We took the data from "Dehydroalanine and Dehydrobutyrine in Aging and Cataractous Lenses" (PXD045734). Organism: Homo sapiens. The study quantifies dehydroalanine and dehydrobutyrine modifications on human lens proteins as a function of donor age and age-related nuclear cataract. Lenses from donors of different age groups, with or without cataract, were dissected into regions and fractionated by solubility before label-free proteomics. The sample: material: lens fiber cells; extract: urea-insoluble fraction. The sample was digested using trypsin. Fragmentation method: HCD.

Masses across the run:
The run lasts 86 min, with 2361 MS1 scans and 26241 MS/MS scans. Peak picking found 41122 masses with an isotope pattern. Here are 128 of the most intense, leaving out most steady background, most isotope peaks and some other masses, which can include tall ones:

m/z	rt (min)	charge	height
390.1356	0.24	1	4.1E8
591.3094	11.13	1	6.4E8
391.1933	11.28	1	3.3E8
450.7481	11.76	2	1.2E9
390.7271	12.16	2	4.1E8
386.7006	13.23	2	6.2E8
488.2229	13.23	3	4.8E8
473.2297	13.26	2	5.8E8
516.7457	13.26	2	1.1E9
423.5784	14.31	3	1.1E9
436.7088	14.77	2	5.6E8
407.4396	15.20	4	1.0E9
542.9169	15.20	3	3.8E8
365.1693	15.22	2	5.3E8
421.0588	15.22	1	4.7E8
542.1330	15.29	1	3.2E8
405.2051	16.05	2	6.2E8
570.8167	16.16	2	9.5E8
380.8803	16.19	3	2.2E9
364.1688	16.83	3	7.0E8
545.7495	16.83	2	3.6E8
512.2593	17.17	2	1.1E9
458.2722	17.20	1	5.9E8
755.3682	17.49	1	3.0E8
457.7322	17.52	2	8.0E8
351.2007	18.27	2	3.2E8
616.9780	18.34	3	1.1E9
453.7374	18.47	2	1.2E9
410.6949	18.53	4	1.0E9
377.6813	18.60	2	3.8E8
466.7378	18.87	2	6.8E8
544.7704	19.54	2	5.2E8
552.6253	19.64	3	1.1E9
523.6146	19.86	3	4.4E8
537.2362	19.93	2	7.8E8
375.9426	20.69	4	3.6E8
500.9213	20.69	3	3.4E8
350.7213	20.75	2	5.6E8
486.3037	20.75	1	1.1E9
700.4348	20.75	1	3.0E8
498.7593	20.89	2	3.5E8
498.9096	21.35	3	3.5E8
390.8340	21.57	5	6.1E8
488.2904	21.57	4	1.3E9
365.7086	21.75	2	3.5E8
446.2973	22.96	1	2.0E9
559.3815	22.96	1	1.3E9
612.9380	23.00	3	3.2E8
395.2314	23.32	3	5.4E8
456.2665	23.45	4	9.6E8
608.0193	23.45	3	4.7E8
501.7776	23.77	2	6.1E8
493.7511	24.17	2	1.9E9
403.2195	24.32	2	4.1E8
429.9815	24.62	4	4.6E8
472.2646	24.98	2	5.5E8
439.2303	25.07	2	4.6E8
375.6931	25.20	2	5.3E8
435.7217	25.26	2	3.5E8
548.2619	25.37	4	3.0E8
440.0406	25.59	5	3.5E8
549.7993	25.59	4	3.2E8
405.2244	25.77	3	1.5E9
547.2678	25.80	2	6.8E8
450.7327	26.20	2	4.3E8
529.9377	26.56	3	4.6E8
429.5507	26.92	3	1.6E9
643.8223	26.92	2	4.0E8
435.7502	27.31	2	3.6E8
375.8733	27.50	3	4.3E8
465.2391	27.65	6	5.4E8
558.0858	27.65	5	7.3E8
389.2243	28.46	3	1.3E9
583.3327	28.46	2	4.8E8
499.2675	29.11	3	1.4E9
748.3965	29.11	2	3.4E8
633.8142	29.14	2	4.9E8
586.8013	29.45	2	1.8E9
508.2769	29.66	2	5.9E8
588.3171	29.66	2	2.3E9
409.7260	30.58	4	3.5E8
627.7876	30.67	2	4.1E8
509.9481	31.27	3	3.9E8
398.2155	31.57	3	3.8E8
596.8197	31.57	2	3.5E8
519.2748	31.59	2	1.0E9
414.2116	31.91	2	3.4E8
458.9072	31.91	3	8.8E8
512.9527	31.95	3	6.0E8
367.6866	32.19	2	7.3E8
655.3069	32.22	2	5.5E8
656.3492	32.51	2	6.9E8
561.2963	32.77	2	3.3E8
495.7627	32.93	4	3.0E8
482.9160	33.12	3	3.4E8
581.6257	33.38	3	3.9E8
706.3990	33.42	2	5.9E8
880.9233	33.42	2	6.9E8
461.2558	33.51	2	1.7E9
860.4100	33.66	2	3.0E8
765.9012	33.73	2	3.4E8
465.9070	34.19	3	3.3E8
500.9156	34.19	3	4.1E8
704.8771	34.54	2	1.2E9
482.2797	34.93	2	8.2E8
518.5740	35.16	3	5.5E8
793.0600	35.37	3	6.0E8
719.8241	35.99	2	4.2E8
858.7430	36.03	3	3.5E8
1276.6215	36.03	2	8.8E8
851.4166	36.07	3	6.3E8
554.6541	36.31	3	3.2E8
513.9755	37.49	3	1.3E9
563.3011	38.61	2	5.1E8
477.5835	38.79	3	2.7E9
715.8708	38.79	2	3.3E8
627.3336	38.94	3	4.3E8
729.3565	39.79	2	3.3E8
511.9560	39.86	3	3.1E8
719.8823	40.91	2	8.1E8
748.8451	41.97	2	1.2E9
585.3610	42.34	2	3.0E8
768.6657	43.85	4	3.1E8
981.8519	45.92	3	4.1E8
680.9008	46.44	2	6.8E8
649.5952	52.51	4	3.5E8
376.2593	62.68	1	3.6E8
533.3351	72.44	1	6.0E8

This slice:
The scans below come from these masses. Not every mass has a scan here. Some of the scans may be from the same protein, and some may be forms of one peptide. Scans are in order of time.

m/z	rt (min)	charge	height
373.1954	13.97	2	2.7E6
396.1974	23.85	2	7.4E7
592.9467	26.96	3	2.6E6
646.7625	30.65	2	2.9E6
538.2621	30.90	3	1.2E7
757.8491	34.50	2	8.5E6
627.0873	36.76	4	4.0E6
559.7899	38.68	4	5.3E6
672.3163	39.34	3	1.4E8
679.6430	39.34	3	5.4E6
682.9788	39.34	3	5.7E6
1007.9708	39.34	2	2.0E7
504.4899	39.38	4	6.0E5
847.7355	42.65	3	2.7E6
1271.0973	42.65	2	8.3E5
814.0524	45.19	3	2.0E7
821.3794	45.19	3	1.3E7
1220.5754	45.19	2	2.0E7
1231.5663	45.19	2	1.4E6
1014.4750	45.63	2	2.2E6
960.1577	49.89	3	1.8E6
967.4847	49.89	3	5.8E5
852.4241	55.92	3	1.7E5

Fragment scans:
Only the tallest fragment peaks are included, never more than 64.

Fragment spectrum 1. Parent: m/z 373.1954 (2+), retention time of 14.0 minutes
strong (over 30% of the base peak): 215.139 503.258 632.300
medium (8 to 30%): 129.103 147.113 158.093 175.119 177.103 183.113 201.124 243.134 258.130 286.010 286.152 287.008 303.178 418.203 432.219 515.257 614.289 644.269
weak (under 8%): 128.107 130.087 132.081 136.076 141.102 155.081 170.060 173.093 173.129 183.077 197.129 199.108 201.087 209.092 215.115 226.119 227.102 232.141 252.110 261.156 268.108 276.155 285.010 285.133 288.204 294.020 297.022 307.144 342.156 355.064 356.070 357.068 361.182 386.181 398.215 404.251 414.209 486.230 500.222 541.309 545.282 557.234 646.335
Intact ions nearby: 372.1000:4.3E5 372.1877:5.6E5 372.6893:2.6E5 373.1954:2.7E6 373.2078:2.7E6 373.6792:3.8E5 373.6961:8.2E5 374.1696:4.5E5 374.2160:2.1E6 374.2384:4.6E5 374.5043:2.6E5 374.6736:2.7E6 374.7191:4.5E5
Sequences that fit:
1) LEAEAGR (confidence 0.99)
Fragment assignments:
158.093,y1-NH3
173.093,internal EA-CO
175.119,y1
183.077,internal EA-H2O
201.087,internal EA
215.115,y2-NH3
215.139,a2
232.141,y2
243.134,b2
286.152,y3-NH3
303.178,y3
414.209,y4-H2O
432.219,y4
486.230,y5-NH3
503.258,y5
614.289,y6-H2O
632.300,y6

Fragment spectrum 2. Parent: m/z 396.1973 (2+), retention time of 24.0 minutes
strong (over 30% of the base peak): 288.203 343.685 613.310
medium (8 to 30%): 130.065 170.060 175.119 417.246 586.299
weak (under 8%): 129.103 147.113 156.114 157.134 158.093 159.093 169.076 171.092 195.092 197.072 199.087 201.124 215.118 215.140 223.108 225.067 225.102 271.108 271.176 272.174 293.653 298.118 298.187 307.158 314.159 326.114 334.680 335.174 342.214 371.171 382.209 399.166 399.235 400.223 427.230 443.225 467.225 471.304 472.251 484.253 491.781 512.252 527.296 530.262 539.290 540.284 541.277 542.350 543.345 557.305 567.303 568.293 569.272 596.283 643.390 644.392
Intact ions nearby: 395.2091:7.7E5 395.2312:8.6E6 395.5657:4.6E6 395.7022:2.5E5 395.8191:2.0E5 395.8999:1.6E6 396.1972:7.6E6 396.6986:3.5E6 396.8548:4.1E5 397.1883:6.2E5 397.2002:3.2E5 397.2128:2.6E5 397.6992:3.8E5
Sequences that fit: unknown

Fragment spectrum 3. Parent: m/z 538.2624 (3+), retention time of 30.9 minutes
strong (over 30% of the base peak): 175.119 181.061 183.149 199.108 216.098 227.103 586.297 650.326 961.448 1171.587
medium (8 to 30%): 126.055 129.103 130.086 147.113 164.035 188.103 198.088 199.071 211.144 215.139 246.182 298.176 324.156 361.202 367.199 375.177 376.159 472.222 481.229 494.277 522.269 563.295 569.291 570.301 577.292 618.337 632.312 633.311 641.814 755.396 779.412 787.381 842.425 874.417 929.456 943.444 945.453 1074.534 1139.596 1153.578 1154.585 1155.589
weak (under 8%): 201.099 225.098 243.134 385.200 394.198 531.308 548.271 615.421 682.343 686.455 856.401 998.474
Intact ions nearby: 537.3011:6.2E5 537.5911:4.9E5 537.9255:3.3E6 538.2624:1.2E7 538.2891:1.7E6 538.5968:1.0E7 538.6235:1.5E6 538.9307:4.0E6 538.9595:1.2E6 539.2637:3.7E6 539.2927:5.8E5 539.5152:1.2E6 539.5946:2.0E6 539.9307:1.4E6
Sequences that fit:
1) SQPEPLSSHSGLW[Dioxidation]R (confidence 0.85)
Fragment assignments:
175.119,y1
183.149,internal PL-CO
188.103,a2
198.088,b2-H2O
199.071,b2-NH3
199.108,internal PE-CO
211.144,internal PL
216.098,b2
225.098,internal SH
227.103,internal PE
298.176,internal PLS
324.156,internal PEP
375.177,y2-H2O
376.159,y2-NH3
394.198,y6++
472.222,y8-H2O++
481.229,y8++
522.269,internal PLSSH
563.295,y4
577.292,y10-H2O++
586.297,y10++
632.312,y5-H2O
641.814,y11-H2O++
650.326,y5
787.381,y6
856.401,y7-H2O
874.417,y7
943.444,y8-H2O
961.448,y8
1074.534,y9
1153.578,y10-H2O
1154.585,y10-H2O isotope
1155.589,y10-H2O 2nd isotope
1171.587,y10

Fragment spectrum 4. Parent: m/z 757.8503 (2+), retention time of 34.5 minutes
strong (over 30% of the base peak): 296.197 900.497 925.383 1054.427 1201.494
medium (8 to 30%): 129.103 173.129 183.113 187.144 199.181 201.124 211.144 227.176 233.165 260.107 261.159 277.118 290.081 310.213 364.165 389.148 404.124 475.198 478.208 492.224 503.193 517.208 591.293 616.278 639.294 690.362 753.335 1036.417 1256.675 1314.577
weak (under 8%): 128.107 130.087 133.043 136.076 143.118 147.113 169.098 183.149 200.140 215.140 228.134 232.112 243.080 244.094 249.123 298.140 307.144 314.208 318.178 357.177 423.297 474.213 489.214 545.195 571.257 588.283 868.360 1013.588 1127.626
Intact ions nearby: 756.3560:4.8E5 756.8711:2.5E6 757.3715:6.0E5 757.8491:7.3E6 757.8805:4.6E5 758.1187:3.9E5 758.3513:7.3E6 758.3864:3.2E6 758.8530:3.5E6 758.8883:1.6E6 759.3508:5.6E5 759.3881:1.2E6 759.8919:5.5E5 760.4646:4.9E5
Sequences that fit:
1) VTLFEGDNFQGC[Carbamidomethyl]K (confidence 0.99)
Fragment assignments:
129.103,y1-H2O
130.087,y1-NH3
133.043,immonium C(cam)
147.113,y1
173.129,a2
183.113,b2-H2O
201.124,b2
296.197,b3-H2O
307.144,y2
314.208,b3
364.165,y3
474.213,y4-H2O
475.198,y4-NH3
492.224,y4
639.294,y5
753.335,y6
868.360,y7
925.383,y8
1036.417,y9-H2O
1054.427,y9
1201.494,y10
1314.577,y11

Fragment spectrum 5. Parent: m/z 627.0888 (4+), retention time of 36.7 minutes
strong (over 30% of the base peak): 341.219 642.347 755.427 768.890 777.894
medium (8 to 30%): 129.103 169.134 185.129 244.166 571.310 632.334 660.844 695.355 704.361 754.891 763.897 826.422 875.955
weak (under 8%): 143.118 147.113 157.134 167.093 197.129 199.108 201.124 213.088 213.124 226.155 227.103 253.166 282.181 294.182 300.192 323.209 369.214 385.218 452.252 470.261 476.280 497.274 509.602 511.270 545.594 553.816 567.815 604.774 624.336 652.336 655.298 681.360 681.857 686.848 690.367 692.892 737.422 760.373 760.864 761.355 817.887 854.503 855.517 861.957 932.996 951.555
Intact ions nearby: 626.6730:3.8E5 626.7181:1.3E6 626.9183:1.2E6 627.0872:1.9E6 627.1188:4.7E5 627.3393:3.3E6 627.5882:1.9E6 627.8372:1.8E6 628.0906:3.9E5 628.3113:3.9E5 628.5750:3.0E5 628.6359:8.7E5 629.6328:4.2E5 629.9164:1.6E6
Sequences that fit:
1) LRDKQWH[Carbamidomethyl]LEGSFPVLATEPPK (confidence 0.55)
2) LRDK[Carbamidomethyl]QWHLEGSFPVLATEPPK (confidence 0.15)
These differ only in where the modification sits.
Fragment assignments under the best match:
129.103,y1-H2O
147.113,y1
157.134,internal LA-CO
169.134,internal PV-CO
185.129,internal LA
197.129,internal PV
199.108,internal EP-CO
226.155,y2-H2O
227.103,internal EP
244.166,y2
253.166,b2-NH3
323.209,y3-H2O
341.219,y3
369.214,y7-H2O++
385.218,b3
452.252,y4-H2O
470.261,y4
476.280,y9++
511.270,b7++
567.815,b8++
571.310,y5
632.334,b9++
642.347,y6
652.336,b10-NH3++
660.844,b10++
695.355,b11-H2O++
704.361,b11++
737.422,y7-H2O
755.427,y7
768.890,b12-H2O++
777.894,b12++
826.422,b13++
854.503,y8
875.955,b14++
951.555,y9

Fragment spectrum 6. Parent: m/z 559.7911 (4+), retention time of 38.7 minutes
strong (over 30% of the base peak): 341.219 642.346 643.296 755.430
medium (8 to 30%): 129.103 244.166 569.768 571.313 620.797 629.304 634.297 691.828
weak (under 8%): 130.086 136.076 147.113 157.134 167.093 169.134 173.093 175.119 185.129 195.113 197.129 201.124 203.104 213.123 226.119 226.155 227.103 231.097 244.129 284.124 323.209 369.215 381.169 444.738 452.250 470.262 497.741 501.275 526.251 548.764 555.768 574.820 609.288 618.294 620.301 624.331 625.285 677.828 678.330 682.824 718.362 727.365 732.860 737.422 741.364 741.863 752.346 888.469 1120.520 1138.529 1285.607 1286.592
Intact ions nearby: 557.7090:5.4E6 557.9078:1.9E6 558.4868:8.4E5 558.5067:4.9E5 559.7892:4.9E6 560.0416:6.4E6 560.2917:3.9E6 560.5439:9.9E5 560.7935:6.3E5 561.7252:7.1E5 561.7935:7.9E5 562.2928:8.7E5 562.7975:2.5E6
Sequences that fit:
1) DKQWH[Carbamidomethyl]LEGSFPVLATEPPK (confidence 0.65)
Fragment assignments:
129.103,y1-H2O
130.086,y1-NH3
147.113,y1
157.134,internal LA-CO
169.134,internal PV-CO
173.093,internal AT
185.129,internal LA
195.113,internal PP
197.129,internal PV
203.104,internal TE-CO
226.119,b2-H2O
226.155,y2-H2O
227.103,b2-NH3
231.097,internal TE
244.129,b2
244.166,y2
323.209,y3-H2O
341.219,y3
369.215,y7-H2O++
381.169,internal WH[Carbamidomethyl]
452.250,y4-H2O
470.262,y4
497.741,b7++
526.251,b8++
569.768,b9++
571.313,y5
624.331,y6-H2O
634.297,b10-H2O++
642.346,y6
643.296,b10++
682.824,b11-H2O++
691.828,b11++
737.422,y7-H2O
741.364,b12++
741.863,b12++ isotope
752.346,b5
755.430,y7
1120.520,b9-H2O
1138.529,b9
1285.607,b10

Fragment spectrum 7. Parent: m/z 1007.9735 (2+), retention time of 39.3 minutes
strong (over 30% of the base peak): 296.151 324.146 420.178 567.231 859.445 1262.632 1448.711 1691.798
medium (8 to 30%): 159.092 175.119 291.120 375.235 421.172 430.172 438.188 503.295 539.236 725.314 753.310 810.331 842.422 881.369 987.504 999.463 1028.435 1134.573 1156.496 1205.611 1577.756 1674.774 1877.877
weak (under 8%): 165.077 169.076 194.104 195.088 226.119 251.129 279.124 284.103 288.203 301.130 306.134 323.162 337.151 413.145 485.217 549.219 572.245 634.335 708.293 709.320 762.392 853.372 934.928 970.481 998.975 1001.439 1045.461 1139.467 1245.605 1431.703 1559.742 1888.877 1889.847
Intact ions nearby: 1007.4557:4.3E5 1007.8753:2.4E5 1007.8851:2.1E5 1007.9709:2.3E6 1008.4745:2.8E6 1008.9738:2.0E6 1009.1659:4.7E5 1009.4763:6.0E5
Sequences that fit:
1) HWNEWGAFQPQMQSLR (confidence 0.99)
Fragment assignments:
159.092,immonium W
175.119,y1
226.119,internal QP
288.203,y2
296.151,a2
301.130,internal WN
306.134,b2-H2O
324.146,b2
375.235,y3
420.178,b3-H2O
430.172,internal WNE
438.188,b3
485.217,internal QPQM
503.295,y4
539.236,a4
549.219,b4-H2O
567.231,b4
634.335,y5
725.314,a5
753.310,b5
762.392,y6
810.331,b6
842.422,y7-NH3
853.372,a7
859.445,y7
881.369,b7
970.481,y8-NH3
987.504,y8
998.975,precursor-H2O++
999.463,precursor-NH3++
1028.435,b8
1134.573,y9
1139.467,b9-NH3
1156.496,b9
1205.611,y10
1245.605,y11-NH3
1262.632,y11
1448.711,y12
1559.742,y13-H2O
1577.756,y13
1674.774,y14-NH3
1691.798,y14
1877.877,y15

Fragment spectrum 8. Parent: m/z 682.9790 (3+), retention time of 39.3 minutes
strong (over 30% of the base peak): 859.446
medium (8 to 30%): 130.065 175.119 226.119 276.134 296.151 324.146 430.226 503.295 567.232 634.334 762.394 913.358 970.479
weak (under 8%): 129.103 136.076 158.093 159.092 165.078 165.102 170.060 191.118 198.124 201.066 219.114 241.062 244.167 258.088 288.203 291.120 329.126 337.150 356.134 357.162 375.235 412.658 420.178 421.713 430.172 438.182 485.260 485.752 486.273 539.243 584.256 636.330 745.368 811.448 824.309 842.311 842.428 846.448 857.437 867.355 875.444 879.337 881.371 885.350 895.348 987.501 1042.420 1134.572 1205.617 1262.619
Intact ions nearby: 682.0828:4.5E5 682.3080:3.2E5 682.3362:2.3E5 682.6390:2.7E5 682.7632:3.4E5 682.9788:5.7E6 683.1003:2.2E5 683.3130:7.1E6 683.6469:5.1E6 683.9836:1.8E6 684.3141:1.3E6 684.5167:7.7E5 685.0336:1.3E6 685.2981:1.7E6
Relative to scan 7, this peptide measures about 31.98 Da heavier. Shared peaks include that scan's y3, y4, y5, y6, y7, y8, y9 and y10. Shifted by that mass: scan 7's b7 to 913.358.
Sequences that fit:
1) HWNEW[Dioxidation]GAFQPQMQSLR (confidence 0.90)
Fragment assignments:
158.093,y1-NH3
159.092,immonium W
175.119,y1
191.118,internal AF-CO
198.124,internal QP-CO
219.114,internal AF
226.119,internal QP
276.134,internal FQ
288.203,y2
296.151,a2
324.146,b2
357.162,internal PQM
375.235,y3
412.658,b6-H2O++
420.178,b3-H2O
421.713,y7-NH3++
430.172,internal WNE
430.226,y7++
503.295,y4
567.232,b4
634.334,y5
745.368,y6-NH3
762.394,y6
824.309,b6-H2O
859.446,y7
895.348,b7-H2O
913.358,b7
970.479,y8-NH3
987.501,y8
1042.420,b8-H2O
1134.572,y9
1205.617,y10

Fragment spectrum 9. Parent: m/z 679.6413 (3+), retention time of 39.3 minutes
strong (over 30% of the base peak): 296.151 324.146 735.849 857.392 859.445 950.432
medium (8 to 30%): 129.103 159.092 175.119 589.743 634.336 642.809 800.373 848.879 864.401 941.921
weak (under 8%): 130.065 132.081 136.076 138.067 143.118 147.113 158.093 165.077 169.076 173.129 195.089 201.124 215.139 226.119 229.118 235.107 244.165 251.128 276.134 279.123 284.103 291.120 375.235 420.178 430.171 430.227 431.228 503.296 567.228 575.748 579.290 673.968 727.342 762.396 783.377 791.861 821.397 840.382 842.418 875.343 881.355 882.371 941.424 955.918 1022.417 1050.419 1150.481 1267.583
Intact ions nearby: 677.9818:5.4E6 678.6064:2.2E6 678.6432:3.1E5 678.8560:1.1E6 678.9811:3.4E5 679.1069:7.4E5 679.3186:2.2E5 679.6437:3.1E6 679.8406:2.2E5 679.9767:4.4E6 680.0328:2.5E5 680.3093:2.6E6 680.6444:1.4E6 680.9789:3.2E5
Sequences that fit: unidentified

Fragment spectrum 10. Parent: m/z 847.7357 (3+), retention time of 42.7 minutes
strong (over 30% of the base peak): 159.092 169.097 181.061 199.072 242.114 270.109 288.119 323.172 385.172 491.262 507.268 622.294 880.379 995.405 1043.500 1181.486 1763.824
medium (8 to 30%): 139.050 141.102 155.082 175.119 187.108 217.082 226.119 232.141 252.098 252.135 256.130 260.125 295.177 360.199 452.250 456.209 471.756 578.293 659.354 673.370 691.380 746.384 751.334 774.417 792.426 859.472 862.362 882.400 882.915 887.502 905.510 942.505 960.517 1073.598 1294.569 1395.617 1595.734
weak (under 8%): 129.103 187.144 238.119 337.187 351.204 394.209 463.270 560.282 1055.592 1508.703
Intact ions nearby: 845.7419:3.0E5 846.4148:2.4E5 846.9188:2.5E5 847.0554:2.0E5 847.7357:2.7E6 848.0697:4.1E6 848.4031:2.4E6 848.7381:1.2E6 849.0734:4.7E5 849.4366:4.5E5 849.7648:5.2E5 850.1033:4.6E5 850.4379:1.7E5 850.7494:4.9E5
Sequences that fit:
1) [Acetyl]-SSAPAPGPAPASLTLWDEEDFQGR (confidence 0.99)
Fragment assignments:
141.102,internal AP-CO
155.082,internal PG
159.092,immonium W
169.097,internal AP
175.119,y1
199.072,b2-H2O
217.082,b2
226.119,internal APG
232.141,y2
238.119,internal SAP-H2O
252.135,internal PGP
256.130,internal SAP
260.125,a3
270.109,b3-H2O
288.119,b3
323.172,internal PAPG
337.187,internal APAP
360.199,y3
385.172,b4
456.209,b5
491.262,internal PAPGPA
507.268,y4
622.294,y5
751.334,y6
862.362,y7-H2O
880.379,y7
995.405,y8
1043.500,y19++
1181.486,y9
1294.569,y10
1395.617,y11
1508.703,y12
1595.734,y13
1763.824,y15

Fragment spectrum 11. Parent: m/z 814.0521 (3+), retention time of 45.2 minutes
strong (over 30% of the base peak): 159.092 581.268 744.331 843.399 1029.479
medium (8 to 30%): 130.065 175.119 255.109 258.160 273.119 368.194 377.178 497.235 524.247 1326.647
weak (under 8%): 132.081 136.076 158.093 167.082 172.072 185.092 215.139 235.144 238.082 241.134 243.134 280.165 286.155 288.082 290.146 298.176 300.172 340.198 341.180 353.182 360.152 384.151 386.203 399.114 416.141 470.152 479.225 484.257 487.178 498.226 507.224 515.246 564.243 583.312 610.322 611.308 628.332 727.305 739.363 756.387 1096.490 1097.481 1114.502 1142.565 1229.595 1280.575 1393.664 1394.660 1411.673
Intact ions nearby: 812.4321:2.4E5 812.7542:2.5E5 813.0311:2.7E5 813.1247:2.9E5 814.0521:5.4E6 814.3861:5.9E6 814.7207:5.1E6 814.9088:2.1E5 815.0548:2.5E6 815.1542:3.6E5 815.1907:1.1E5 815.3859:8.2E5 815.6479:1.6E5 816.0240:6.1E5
Sequences that fit:
1) GNTIEIQGDDAPSLWVYGFSDR (confidence 0.99)
Fragment assignments:
136.076,immonium Y
158.093,y1-NH3
159.092,immonium W
167.082,internal PS-H2O
172.072,b2
175.119,y1
185.092,internal PS
215.139,internal TI
243.134,internal IE
255.109,b3-H2O
258.160,internal WV-CO
273.119,b3
280.165,internal PSL-H2O
286.155,internal WV
288.082,internal GDD
290.146,y2
298.176,internal PSL
300.172,internal LW
360.152,y3-NH3
368.194,b4-H2O
377.178,y3
386.203,b4
416.141,internal QGDD
484.257,internal PSLW
497.235,b5-H2O
507.224,y4-NH3
515.246,b5
524.247,y4
564.243,y5-NH3
581.268,y5
610.322,b6-H2O
611.308,b6-NH3
628.332,b6
727.305,y6-NH3
739.363,b7-NH3
744.331,y6
756.387,b7
843.399,y7
1029.479,y8
1096.490,b11-H2O
1097.481,b11-NH3
1114.502,b11
1142.565,y9
1229.595,y10
1280.575,b13-H2O
1326.647,y11
1393.664,b14-H2O
1394.660,b14-H2O isotope
1411.673,b14

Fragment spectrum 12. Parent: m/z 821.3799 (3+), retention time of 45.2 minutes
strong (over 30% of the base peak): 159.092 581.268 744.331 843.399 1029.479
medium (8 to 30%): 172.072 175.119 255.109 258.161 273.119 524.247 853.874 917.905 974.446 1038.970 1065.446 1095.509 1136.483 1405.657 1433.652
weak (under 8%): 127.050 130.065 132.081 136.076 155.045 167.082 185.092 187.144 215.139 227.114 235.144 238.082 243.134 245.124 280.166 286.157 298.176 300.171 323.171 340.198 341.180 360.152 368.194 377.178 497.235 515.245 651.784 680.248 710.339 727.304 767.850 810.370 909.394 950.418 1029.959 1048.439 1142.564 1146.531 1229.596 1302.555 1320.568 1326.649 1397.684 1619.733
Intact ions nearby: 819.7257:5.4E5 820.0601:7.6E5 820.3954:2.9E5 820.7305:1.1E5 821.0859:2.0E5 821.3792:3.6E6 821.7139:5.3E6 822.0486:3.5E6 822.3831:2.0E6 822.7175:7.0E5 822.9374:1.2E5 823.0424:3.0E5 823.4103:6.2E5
Against scan 11, this peptide measures about 21.98 Da heavier. Recurring here: scan 11's y4, y5, y6, y7, y8, y9, y10 and y11. Shifted by that mass: scan 11's b11 to 1136.483, b14 to 1433.652.
Sequences that fit:
1) GNTIEIQGDDAPSLWVYGFSDR with a sodium ion in place of a proton (+21.982 Da) (unlocalised) (confidence 0.90)
Fragment assignments:
136.076,immonium Y
155.045,b2-NH3
159.092,immonium W
167.082,internal PS-H2O
172.072,b2
175.119,y1
185.092,internal PS
187.144,internal TI-CO
215.139,internal TI
243.134,internal IE
245.124,a3
255.109,b3-H2O
258.161,internal WV-CO
273.119,b3
280.166,internal PSL-H2O
286.157,internal WV
298.176,internal PSL
300.171,internal LW
360.152,y3-NH3
368.194,b4-H2O
377.178,y3
497.235,b5-H2O
515.245,b5
524.247,y4
581.268,y5
727.304,y6-NH3
744.331,y6
843.399,y7
853.874,y15++
909.394,y16-NH3++
917.905,y16++
950.418,b9
974.446,y17++
1029.479,y8
1029.959,y18-H2O++
1038.970,y18++
1065.446,b10
1095.509,y19++
1136.483,b11
1142.564,y9
1229.596,y10
1302.555,b13-H2O
1320.568,b13
1326.649,y11
1397.684,y12
1405.657,a14
1433.652,b14
1619.733,b15

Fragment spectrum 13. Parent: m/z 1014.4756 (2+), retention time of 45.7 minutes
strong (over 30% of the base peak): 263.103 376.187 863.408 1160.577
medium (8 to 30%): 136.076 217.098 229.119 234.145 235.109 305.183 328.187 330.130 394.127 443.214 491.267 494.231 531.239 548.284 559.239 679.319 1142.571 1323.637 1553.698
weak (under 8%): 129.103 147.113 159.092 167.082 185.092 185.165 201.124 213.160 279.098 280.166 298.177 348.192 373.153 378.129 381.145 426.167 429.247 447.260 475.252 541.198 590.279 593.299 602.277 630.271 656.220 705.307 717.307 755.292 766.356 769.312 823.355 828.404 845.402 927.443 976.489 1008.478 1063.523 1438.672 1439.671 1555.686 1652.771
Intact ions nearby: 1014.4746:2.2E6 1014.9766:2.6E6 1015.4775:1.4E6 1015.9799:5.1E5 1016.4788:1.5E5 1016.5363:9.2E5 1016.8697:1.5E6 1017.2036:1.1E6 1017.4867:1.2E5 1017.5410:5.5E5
Sequences that fit:
1) FDLVDDYPSLPSMGWASK (confidence 0.99)
Fragment assignments:
129.103,y1-H2O
136.076,immonium Y
147.113,y1
159.092,immonium W
167.082,internal PS-H2O
185.092,internal PS
185.165,internal LV-CO
201.124,internal SL
213.160,internal LV
229.119,internal DL
234.145,y2
235.109,a2
263.103,b2
279.098,internal DY
280.166,internal PSL-H2O
298.177,internal PSL
305.183,y3
328.187,internal DLV
330.130,internal VDD
348.192,a3
373.153,internal PSMG
376.187,b3
394.127,internal DDY
443.214,internal DLVD
447.260,a4
475.252,b4
491.267,y4
548.284,y5
590.279,b5
630.271,internal PSMGWA
679.319,y6
705.307,b6
766.356,y7
845.402,y8-H2O
863.408,y8
976.489,y9
1063.523,y10
1142.571,y11-H2O
1160.577,y11
1323.637,y12
1438.672,y13
1439.671,y13 isotope
1553.698,y14
1652.771,y15

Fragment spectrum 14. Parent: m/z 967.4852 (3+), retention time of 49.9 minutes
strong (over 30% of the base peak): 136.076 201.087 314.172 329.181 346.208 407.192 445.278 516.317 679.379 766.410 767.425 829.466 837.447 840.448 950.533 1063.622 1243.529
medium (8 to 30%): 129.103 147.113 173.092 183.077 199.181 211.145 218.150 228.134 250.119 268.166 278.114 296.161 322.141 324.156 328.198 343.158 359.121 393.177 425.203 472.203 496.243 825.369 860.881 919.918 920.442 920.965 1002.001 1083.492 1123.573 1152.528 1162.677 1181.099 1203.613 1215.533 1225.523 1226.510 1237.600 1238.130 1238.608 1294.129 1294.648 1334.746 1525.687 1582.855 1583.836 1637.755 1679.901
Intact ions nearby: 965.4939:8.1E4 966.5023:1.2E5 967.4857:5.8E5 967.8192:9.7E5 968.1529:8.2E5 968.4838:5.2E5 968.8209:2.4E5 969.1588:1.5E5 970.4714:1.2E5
Sequences that fit:
1) EAILNDEIYC[Carbamidomethyl]PPETAVLLASYAVQAK and a sodium ion in place of a proton (+21.982 Da), position not fixed by the fragments (confidence 0.90)
Fragment assignments:
129.103,y1-H2O
136.076,immonium Y
147.113,y1
173.092,a2
183.077,b2-H2O
201.087,b2
218.150,y2
228.134,internal LN
296.161,b3-H2O
314.172,b3
322.141,internal ASY
328.198,y3-H2O
329.181,y3-NH3
346.208,y3
359.121,internal NDE
393.177,internal ASYA
445.278,y4
472.203,internal LNDE
516.317,y5
679.379,y6
766.410,y7
837.447,y8
840.448,y16++
950.533,y9
1002.001,y18++
1063.622,y10
1162.677,y11
1237.600,y22++
1582.855,y15
1679.901,y16

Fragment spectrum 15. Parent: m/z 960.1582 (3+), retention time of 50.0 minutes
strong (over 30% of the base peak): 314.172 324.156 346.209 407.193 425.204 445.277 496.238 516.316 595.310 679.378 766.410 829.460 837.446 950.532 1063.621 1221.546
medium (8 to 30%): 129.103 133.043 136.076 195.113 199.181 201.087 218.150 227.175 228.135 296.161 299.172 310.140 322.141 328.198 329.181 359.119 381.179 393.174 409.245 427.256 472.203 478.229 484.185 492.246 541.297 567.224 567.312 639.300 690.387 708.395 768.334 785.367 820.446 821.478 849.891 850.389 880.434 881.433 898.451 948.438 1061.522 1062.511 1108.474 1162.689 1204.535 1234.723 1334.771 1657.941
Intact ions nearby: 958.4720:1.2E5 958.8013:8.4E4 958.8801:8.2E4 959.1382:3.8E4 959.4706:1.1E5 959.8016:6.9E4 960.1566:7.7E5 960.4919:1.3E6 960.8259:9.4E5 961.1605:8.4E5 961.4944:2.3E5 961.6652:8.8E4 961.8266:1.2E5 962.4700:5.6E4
Relative to scan 14, this peptide measures about 21.98 Da lighter. Shared peaks include that scan's y4, y5, y6, y7, y8, y9, y10 and y11. Moved by the same mass, divided by the ion's charge: scan 14's y16++ to 829.460.
Sequences that fit:
1) EAILNDEIYC[Carbamidomethyl]PPETAVLLASYAVQAK (confidence 0.99)
Fragment assignments:
129.103,y1-H2O
133.043,immonium C(cam)
136.076,immonium Y
195.113,internal PP
199.181,internal IL-CO
201.087,b2
218.150,y2
227.175,internal IL
228.135,internal LN
296.161,b3-H2O
299.172,internal AVQ
314.172,b3
322.141,internal ASY
324.156,internal PPE
328.198,y3-H2O
329.181,y3-NH3
346.209,y3
359.119,internal NDE
409.245,b4-H2O
425.204,internal PPET
427.256,b4
445.277,y4
472.203,internal LNDE
484.185,internal C[Carbamidomethyl]PPE
496.238,internal PPETA
516.316,y5
541.297,b5
595.310,internal PPETAV
639.300,b6-NH3
679.378,y6
766.410,y7
785.367,b7
829.460,y16++
837.446,y8
881.433,b8-NH3
898.451,b8
950.532,y9
1061.522,b9
1063.621,y10
1162.689,y11
1221.546,b10
1334.771,y13

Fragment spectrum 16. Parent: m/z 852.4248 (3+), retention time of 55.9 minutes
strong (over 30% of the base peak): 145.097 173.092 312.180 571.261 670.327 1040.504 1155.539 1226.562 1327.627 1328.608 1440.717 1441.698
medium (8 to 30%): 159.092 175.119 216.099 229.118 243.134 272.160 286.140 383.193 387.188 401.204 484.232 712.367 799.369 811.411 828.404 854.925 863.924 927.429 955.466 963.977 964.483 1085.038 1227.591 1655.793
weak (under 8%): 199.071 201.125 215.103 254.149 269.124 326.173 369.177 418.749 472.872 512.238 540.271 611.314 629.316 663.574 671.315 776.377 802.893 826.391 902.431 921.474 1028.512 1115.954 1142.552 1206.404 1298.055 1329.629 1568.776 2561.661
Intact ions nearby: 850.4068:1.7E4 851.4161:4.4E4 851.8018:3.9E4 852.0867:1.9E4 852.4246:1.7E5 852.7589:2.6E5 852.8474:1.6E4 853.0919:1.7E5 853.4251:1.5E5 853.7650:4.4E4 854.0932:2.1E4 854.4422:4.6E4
Sequences that fit:
1) TAVDLESLASQLTADLQEVSGDHR (confidence 0.99)
Fragment assignments:
145.097,a2
173.092,b2
175.119,y1
201.125,internal SL
215.103,internal VD
216.099,internal SQ
229.118,internal DL
243.134,internal LE
254.149,b3-H2O
272.160,b3
286.140,internal AVD
312.180,y2
369.177,b4-H2O
387.188,b4
401.204,internal ESLA
484.232,y4
512.238,y9-NH3++
571.261,y5
611.314,b6-H2O
629.316,b6
670.327,y6
776.377,y14-NH3++
799.369,y7
811.411,b8-H2O
828.404,y15++
854.925,y16-H2O++
863.924,y16++
927.429,y8
955.466,y18-NH3++
963.977,y18++
964.483,y18++ isotope
1028.512,y19++
1040.504,y9
1085.038,y20++
1142.552,y21++
1155.539,y10
1226.562,y11
1227.591,y23++
1327.627,y12
1440.717,y13
1568.776,y14
1655.793,y15

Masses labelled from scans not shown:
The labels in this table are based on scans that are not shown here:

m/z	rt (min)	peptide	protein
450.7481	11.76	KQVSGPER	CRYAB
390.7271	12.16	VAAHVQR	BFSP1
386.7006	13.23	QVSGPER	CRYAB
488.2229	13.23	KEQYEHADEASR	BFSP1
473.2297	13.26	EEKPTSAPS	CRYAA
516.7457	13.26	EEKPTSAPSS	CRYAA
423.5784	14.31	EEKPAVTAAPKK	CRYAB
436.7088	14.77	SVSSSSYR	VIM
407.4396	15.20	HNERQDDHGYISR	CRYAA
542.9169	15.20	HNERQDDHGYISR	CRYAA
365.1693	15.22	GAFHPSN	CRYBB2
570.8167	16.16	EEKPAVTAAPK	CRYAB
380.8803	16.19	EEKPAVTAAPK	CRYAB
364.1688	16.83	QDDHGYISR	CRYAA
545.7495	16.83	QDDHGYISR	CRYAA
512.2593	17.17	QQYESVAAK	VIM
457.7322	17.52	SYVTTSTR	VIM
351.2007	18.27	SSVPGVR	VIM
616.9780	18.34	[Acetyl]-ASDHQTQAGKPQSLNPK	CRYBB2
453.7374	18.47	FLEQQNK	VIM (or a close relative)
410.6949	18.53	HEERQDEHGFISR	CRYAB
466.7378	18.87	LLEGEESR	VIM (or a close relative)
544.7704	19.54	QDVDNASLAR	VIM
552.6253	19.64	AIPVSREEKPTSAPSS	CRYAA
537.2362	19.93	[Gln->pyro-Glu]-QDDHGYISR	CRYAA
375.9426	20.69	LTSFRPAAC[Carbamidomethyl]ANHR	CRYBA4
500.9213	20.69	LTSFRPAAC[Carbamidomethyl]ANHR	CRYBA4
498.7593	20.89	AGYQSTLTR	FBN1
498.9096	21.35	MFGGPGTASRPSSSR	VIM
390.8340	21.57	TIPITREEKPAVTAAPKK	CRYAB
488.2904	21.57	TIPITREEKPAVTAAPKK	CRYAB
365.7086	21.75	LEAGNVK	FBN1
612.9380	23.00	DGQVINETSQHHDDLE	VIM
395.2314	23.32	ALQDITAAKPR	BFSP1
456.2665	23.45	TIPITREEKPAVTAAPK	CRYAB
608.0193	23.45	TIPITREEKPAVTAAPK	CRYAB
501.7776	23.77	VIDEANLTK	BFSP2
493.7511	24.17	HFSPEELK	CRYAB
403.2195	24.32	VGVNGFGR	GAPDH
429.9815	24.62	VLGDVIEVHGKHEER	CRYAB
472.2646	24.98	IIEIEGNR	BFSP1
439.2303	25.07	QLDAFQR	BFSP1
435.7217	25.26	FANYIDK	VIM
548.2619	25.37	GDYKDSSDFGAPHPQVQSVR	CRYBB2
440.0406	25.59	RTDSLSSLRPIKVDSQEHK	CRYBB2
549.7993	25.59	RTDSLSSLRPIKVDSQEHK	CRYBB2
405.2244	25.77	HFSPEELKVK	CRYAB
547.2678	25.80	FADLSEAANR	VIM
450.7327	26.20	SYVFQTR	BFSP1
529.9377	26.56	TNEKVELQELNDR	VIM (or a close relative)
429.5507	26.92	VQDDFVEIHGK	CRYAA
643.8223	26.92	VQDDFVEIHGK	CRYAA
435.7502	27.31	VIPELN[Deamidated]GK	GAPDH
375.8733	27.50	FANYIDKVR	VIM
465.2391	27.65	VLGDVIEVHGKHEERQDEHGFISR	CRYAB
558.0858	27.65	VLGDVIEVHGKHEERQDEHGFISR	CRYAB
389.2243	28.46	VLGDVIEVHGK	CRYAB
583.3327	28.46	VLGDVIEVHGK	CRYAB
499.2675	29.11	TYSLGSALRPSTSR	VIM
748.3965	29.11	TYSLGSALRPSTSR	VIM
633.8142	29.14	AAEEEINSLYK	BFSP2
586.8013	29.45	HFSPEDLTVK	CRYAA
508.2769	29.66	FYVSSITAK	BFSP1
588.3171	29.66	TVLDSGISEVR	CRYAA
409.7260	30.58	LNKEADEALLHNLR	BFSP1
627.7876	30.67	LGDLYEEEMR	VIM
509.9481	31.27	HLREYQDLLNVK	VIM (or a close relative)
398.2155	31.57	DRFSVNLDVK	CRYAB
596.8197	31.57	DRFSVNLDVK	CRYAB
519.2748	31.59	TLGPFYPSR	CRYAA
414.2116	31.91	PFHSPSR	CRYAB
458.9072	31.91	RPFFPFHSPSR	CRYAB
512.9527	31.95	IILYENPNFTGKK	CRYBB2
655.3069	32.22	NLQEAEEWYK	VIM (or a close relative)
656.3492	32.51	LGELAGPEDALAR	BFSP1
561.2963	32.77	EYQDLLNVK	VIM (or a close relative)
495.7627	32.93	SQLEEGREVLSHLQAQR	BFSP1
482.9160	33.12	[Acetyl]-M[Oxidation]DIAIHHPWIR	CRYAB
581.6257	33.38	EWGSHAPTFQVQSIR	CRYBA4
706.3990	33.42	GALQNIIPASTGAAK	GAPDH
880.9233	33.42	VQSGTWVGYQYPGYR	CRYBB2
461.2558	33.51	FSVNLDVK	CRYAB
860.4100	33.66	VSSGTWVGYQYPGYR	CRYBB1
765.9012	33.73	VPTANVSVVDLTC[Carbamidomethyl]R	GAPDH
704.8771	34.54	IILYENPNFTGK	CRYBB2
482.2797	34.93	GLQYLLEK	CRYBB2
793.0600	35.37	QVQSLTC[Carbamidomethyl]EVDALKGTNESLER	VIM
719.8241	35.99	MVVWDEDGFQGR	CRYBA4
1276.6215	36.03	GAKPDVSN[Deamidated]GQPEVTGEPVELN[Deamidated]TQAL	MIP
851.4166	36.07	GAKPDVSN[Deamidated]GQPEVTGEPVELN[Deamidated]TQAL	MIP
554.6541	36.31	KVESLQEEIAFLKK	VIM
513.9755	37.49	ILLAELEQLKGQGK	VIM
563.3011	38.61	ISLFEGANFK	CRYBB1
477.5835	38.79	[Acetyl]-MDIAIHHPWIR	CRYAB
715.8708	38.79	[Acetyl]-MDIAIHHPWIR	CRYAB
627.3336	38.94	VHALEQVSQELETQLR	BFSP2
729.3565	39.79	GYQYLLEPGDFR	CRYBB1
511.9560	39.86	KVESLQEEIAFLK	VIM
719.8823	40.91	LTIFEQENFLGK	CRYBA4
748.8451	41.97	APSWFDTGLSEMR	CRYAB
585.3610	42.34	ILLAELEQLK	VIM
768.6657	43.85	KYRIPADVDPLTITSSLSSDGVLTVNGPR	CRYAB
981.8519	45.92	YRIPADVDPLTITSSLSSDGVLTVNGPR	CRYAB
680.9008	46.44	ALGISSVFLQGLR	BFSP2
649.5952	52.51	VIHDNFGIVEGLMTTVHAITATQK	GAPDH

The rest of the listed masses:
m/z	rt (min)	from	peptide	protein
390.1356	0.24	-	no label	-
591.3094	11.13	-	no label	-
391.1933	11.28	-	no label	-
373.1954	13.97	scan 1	LEAEAGR	PLEC (or a close relative)
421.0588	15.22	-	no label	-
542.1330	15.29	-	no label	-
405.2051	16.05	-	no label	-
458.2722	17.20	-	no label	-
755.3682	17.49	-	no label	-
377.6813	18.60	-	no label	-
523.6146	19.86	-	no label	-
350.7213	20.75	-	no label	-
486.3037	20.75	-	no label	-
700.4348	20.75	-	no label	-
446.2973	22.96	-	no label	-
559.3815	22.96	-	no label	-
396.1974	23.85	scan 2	no label	-
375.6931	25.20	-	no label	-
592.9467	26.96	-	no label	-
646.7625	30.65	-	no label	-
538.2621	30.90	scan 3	SQPEPLSSHSGLW[Dioxidation]R	TMEM114
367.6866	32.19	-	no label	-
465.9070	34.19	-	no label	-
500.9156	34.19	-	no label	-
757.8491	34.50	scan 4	VTLFEGDNFQGC[Carbamidomethyl]K	CRYBA2
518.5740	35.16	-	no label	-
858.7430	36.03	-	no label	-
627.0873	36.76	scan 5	LRDKQWH[Carbamidomethyl]LEGSFPVLATEPPK (uncertain)	CRYBB1, if the peptide is right
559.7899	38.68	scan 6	DKQWH[Carbamidomethyl]LEGSFPVLATEPPK (uncertain)	CRYBB1, if the peptide is right
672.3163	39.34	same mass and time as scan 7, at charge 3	HWNEWGAFQPQMQSLR	CRYBB1
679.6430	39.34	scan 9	no label	-
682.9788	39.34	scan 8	HWNEW[Dioxidation]GAFQPQMQSLR	CRYBB1
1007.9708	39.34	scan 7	HWNEWGAFQPQMQSLR	CRYBB1
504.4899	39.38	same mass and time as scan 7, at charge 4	HWNEWGAFQPQMQSLR	CRYBB1
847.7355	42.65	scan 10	[Acetyl]-SSAPAPGPAPASLTLWDEEDFQGR	CRYBA2
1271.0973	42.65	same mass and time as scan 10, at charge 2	[Acetyl]-SSAPAPGPAPASLTLWDEEDFQGR	CRYBA2
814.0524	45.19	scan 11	GNTIEIQGDDAPSLWVYGFSDR	CRYBB1
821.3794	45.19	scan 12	GNTIEIQGDDAPSLWVYGFSDR with a sodium ion in place of a proton (+21.982 Da) (unlocalised)	CRYBB1
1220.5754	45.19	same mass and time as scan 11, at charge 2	GNTIEIQGDDAPSLWVYGFSDR	CRYBB1
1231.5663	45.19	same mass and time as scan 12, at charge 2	GNTIEIQGDDAPSLWVYGFSDR plus a sodium ion in place of a proton (+21.982 Da), site not determined	CRYBB1
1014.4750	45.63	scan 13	FDLVDDYPSLPSMGWASK	CRYBA2
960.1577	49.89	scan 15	EAILNDEIYC[Carbamidomethyl]PPETAVLLASYAVQAK	RDX
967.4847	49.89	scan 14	EAILNDEIYC[Carbamidomethyl]PPETAVLLASYAVQAK, carrying a sodium ion in place of a proton (+21.982 Da) at an undetermined site	RDX
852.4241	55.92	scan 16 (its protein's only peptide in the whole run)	TAVDLESLASQLTADLQEVSGDHR	RBP3 (rests on one peptide)
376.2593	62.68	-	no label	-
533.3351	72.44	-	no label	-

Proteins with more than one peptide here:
- Scans 4, 10 and 13: 3 peptides of Beta-crystallin A2 (CRYBA2, P53672). These scans cover residues 2-25 and 108-138 of its 197 residues.
- Scans 7, 8, 11 and 12: 2 peptides of Beta-crystallin B1 (CRYBB1, P53674). These scans cover residues 161-182 and 215-230 of its 252 residues. Scans 5 and 6 may belong here too.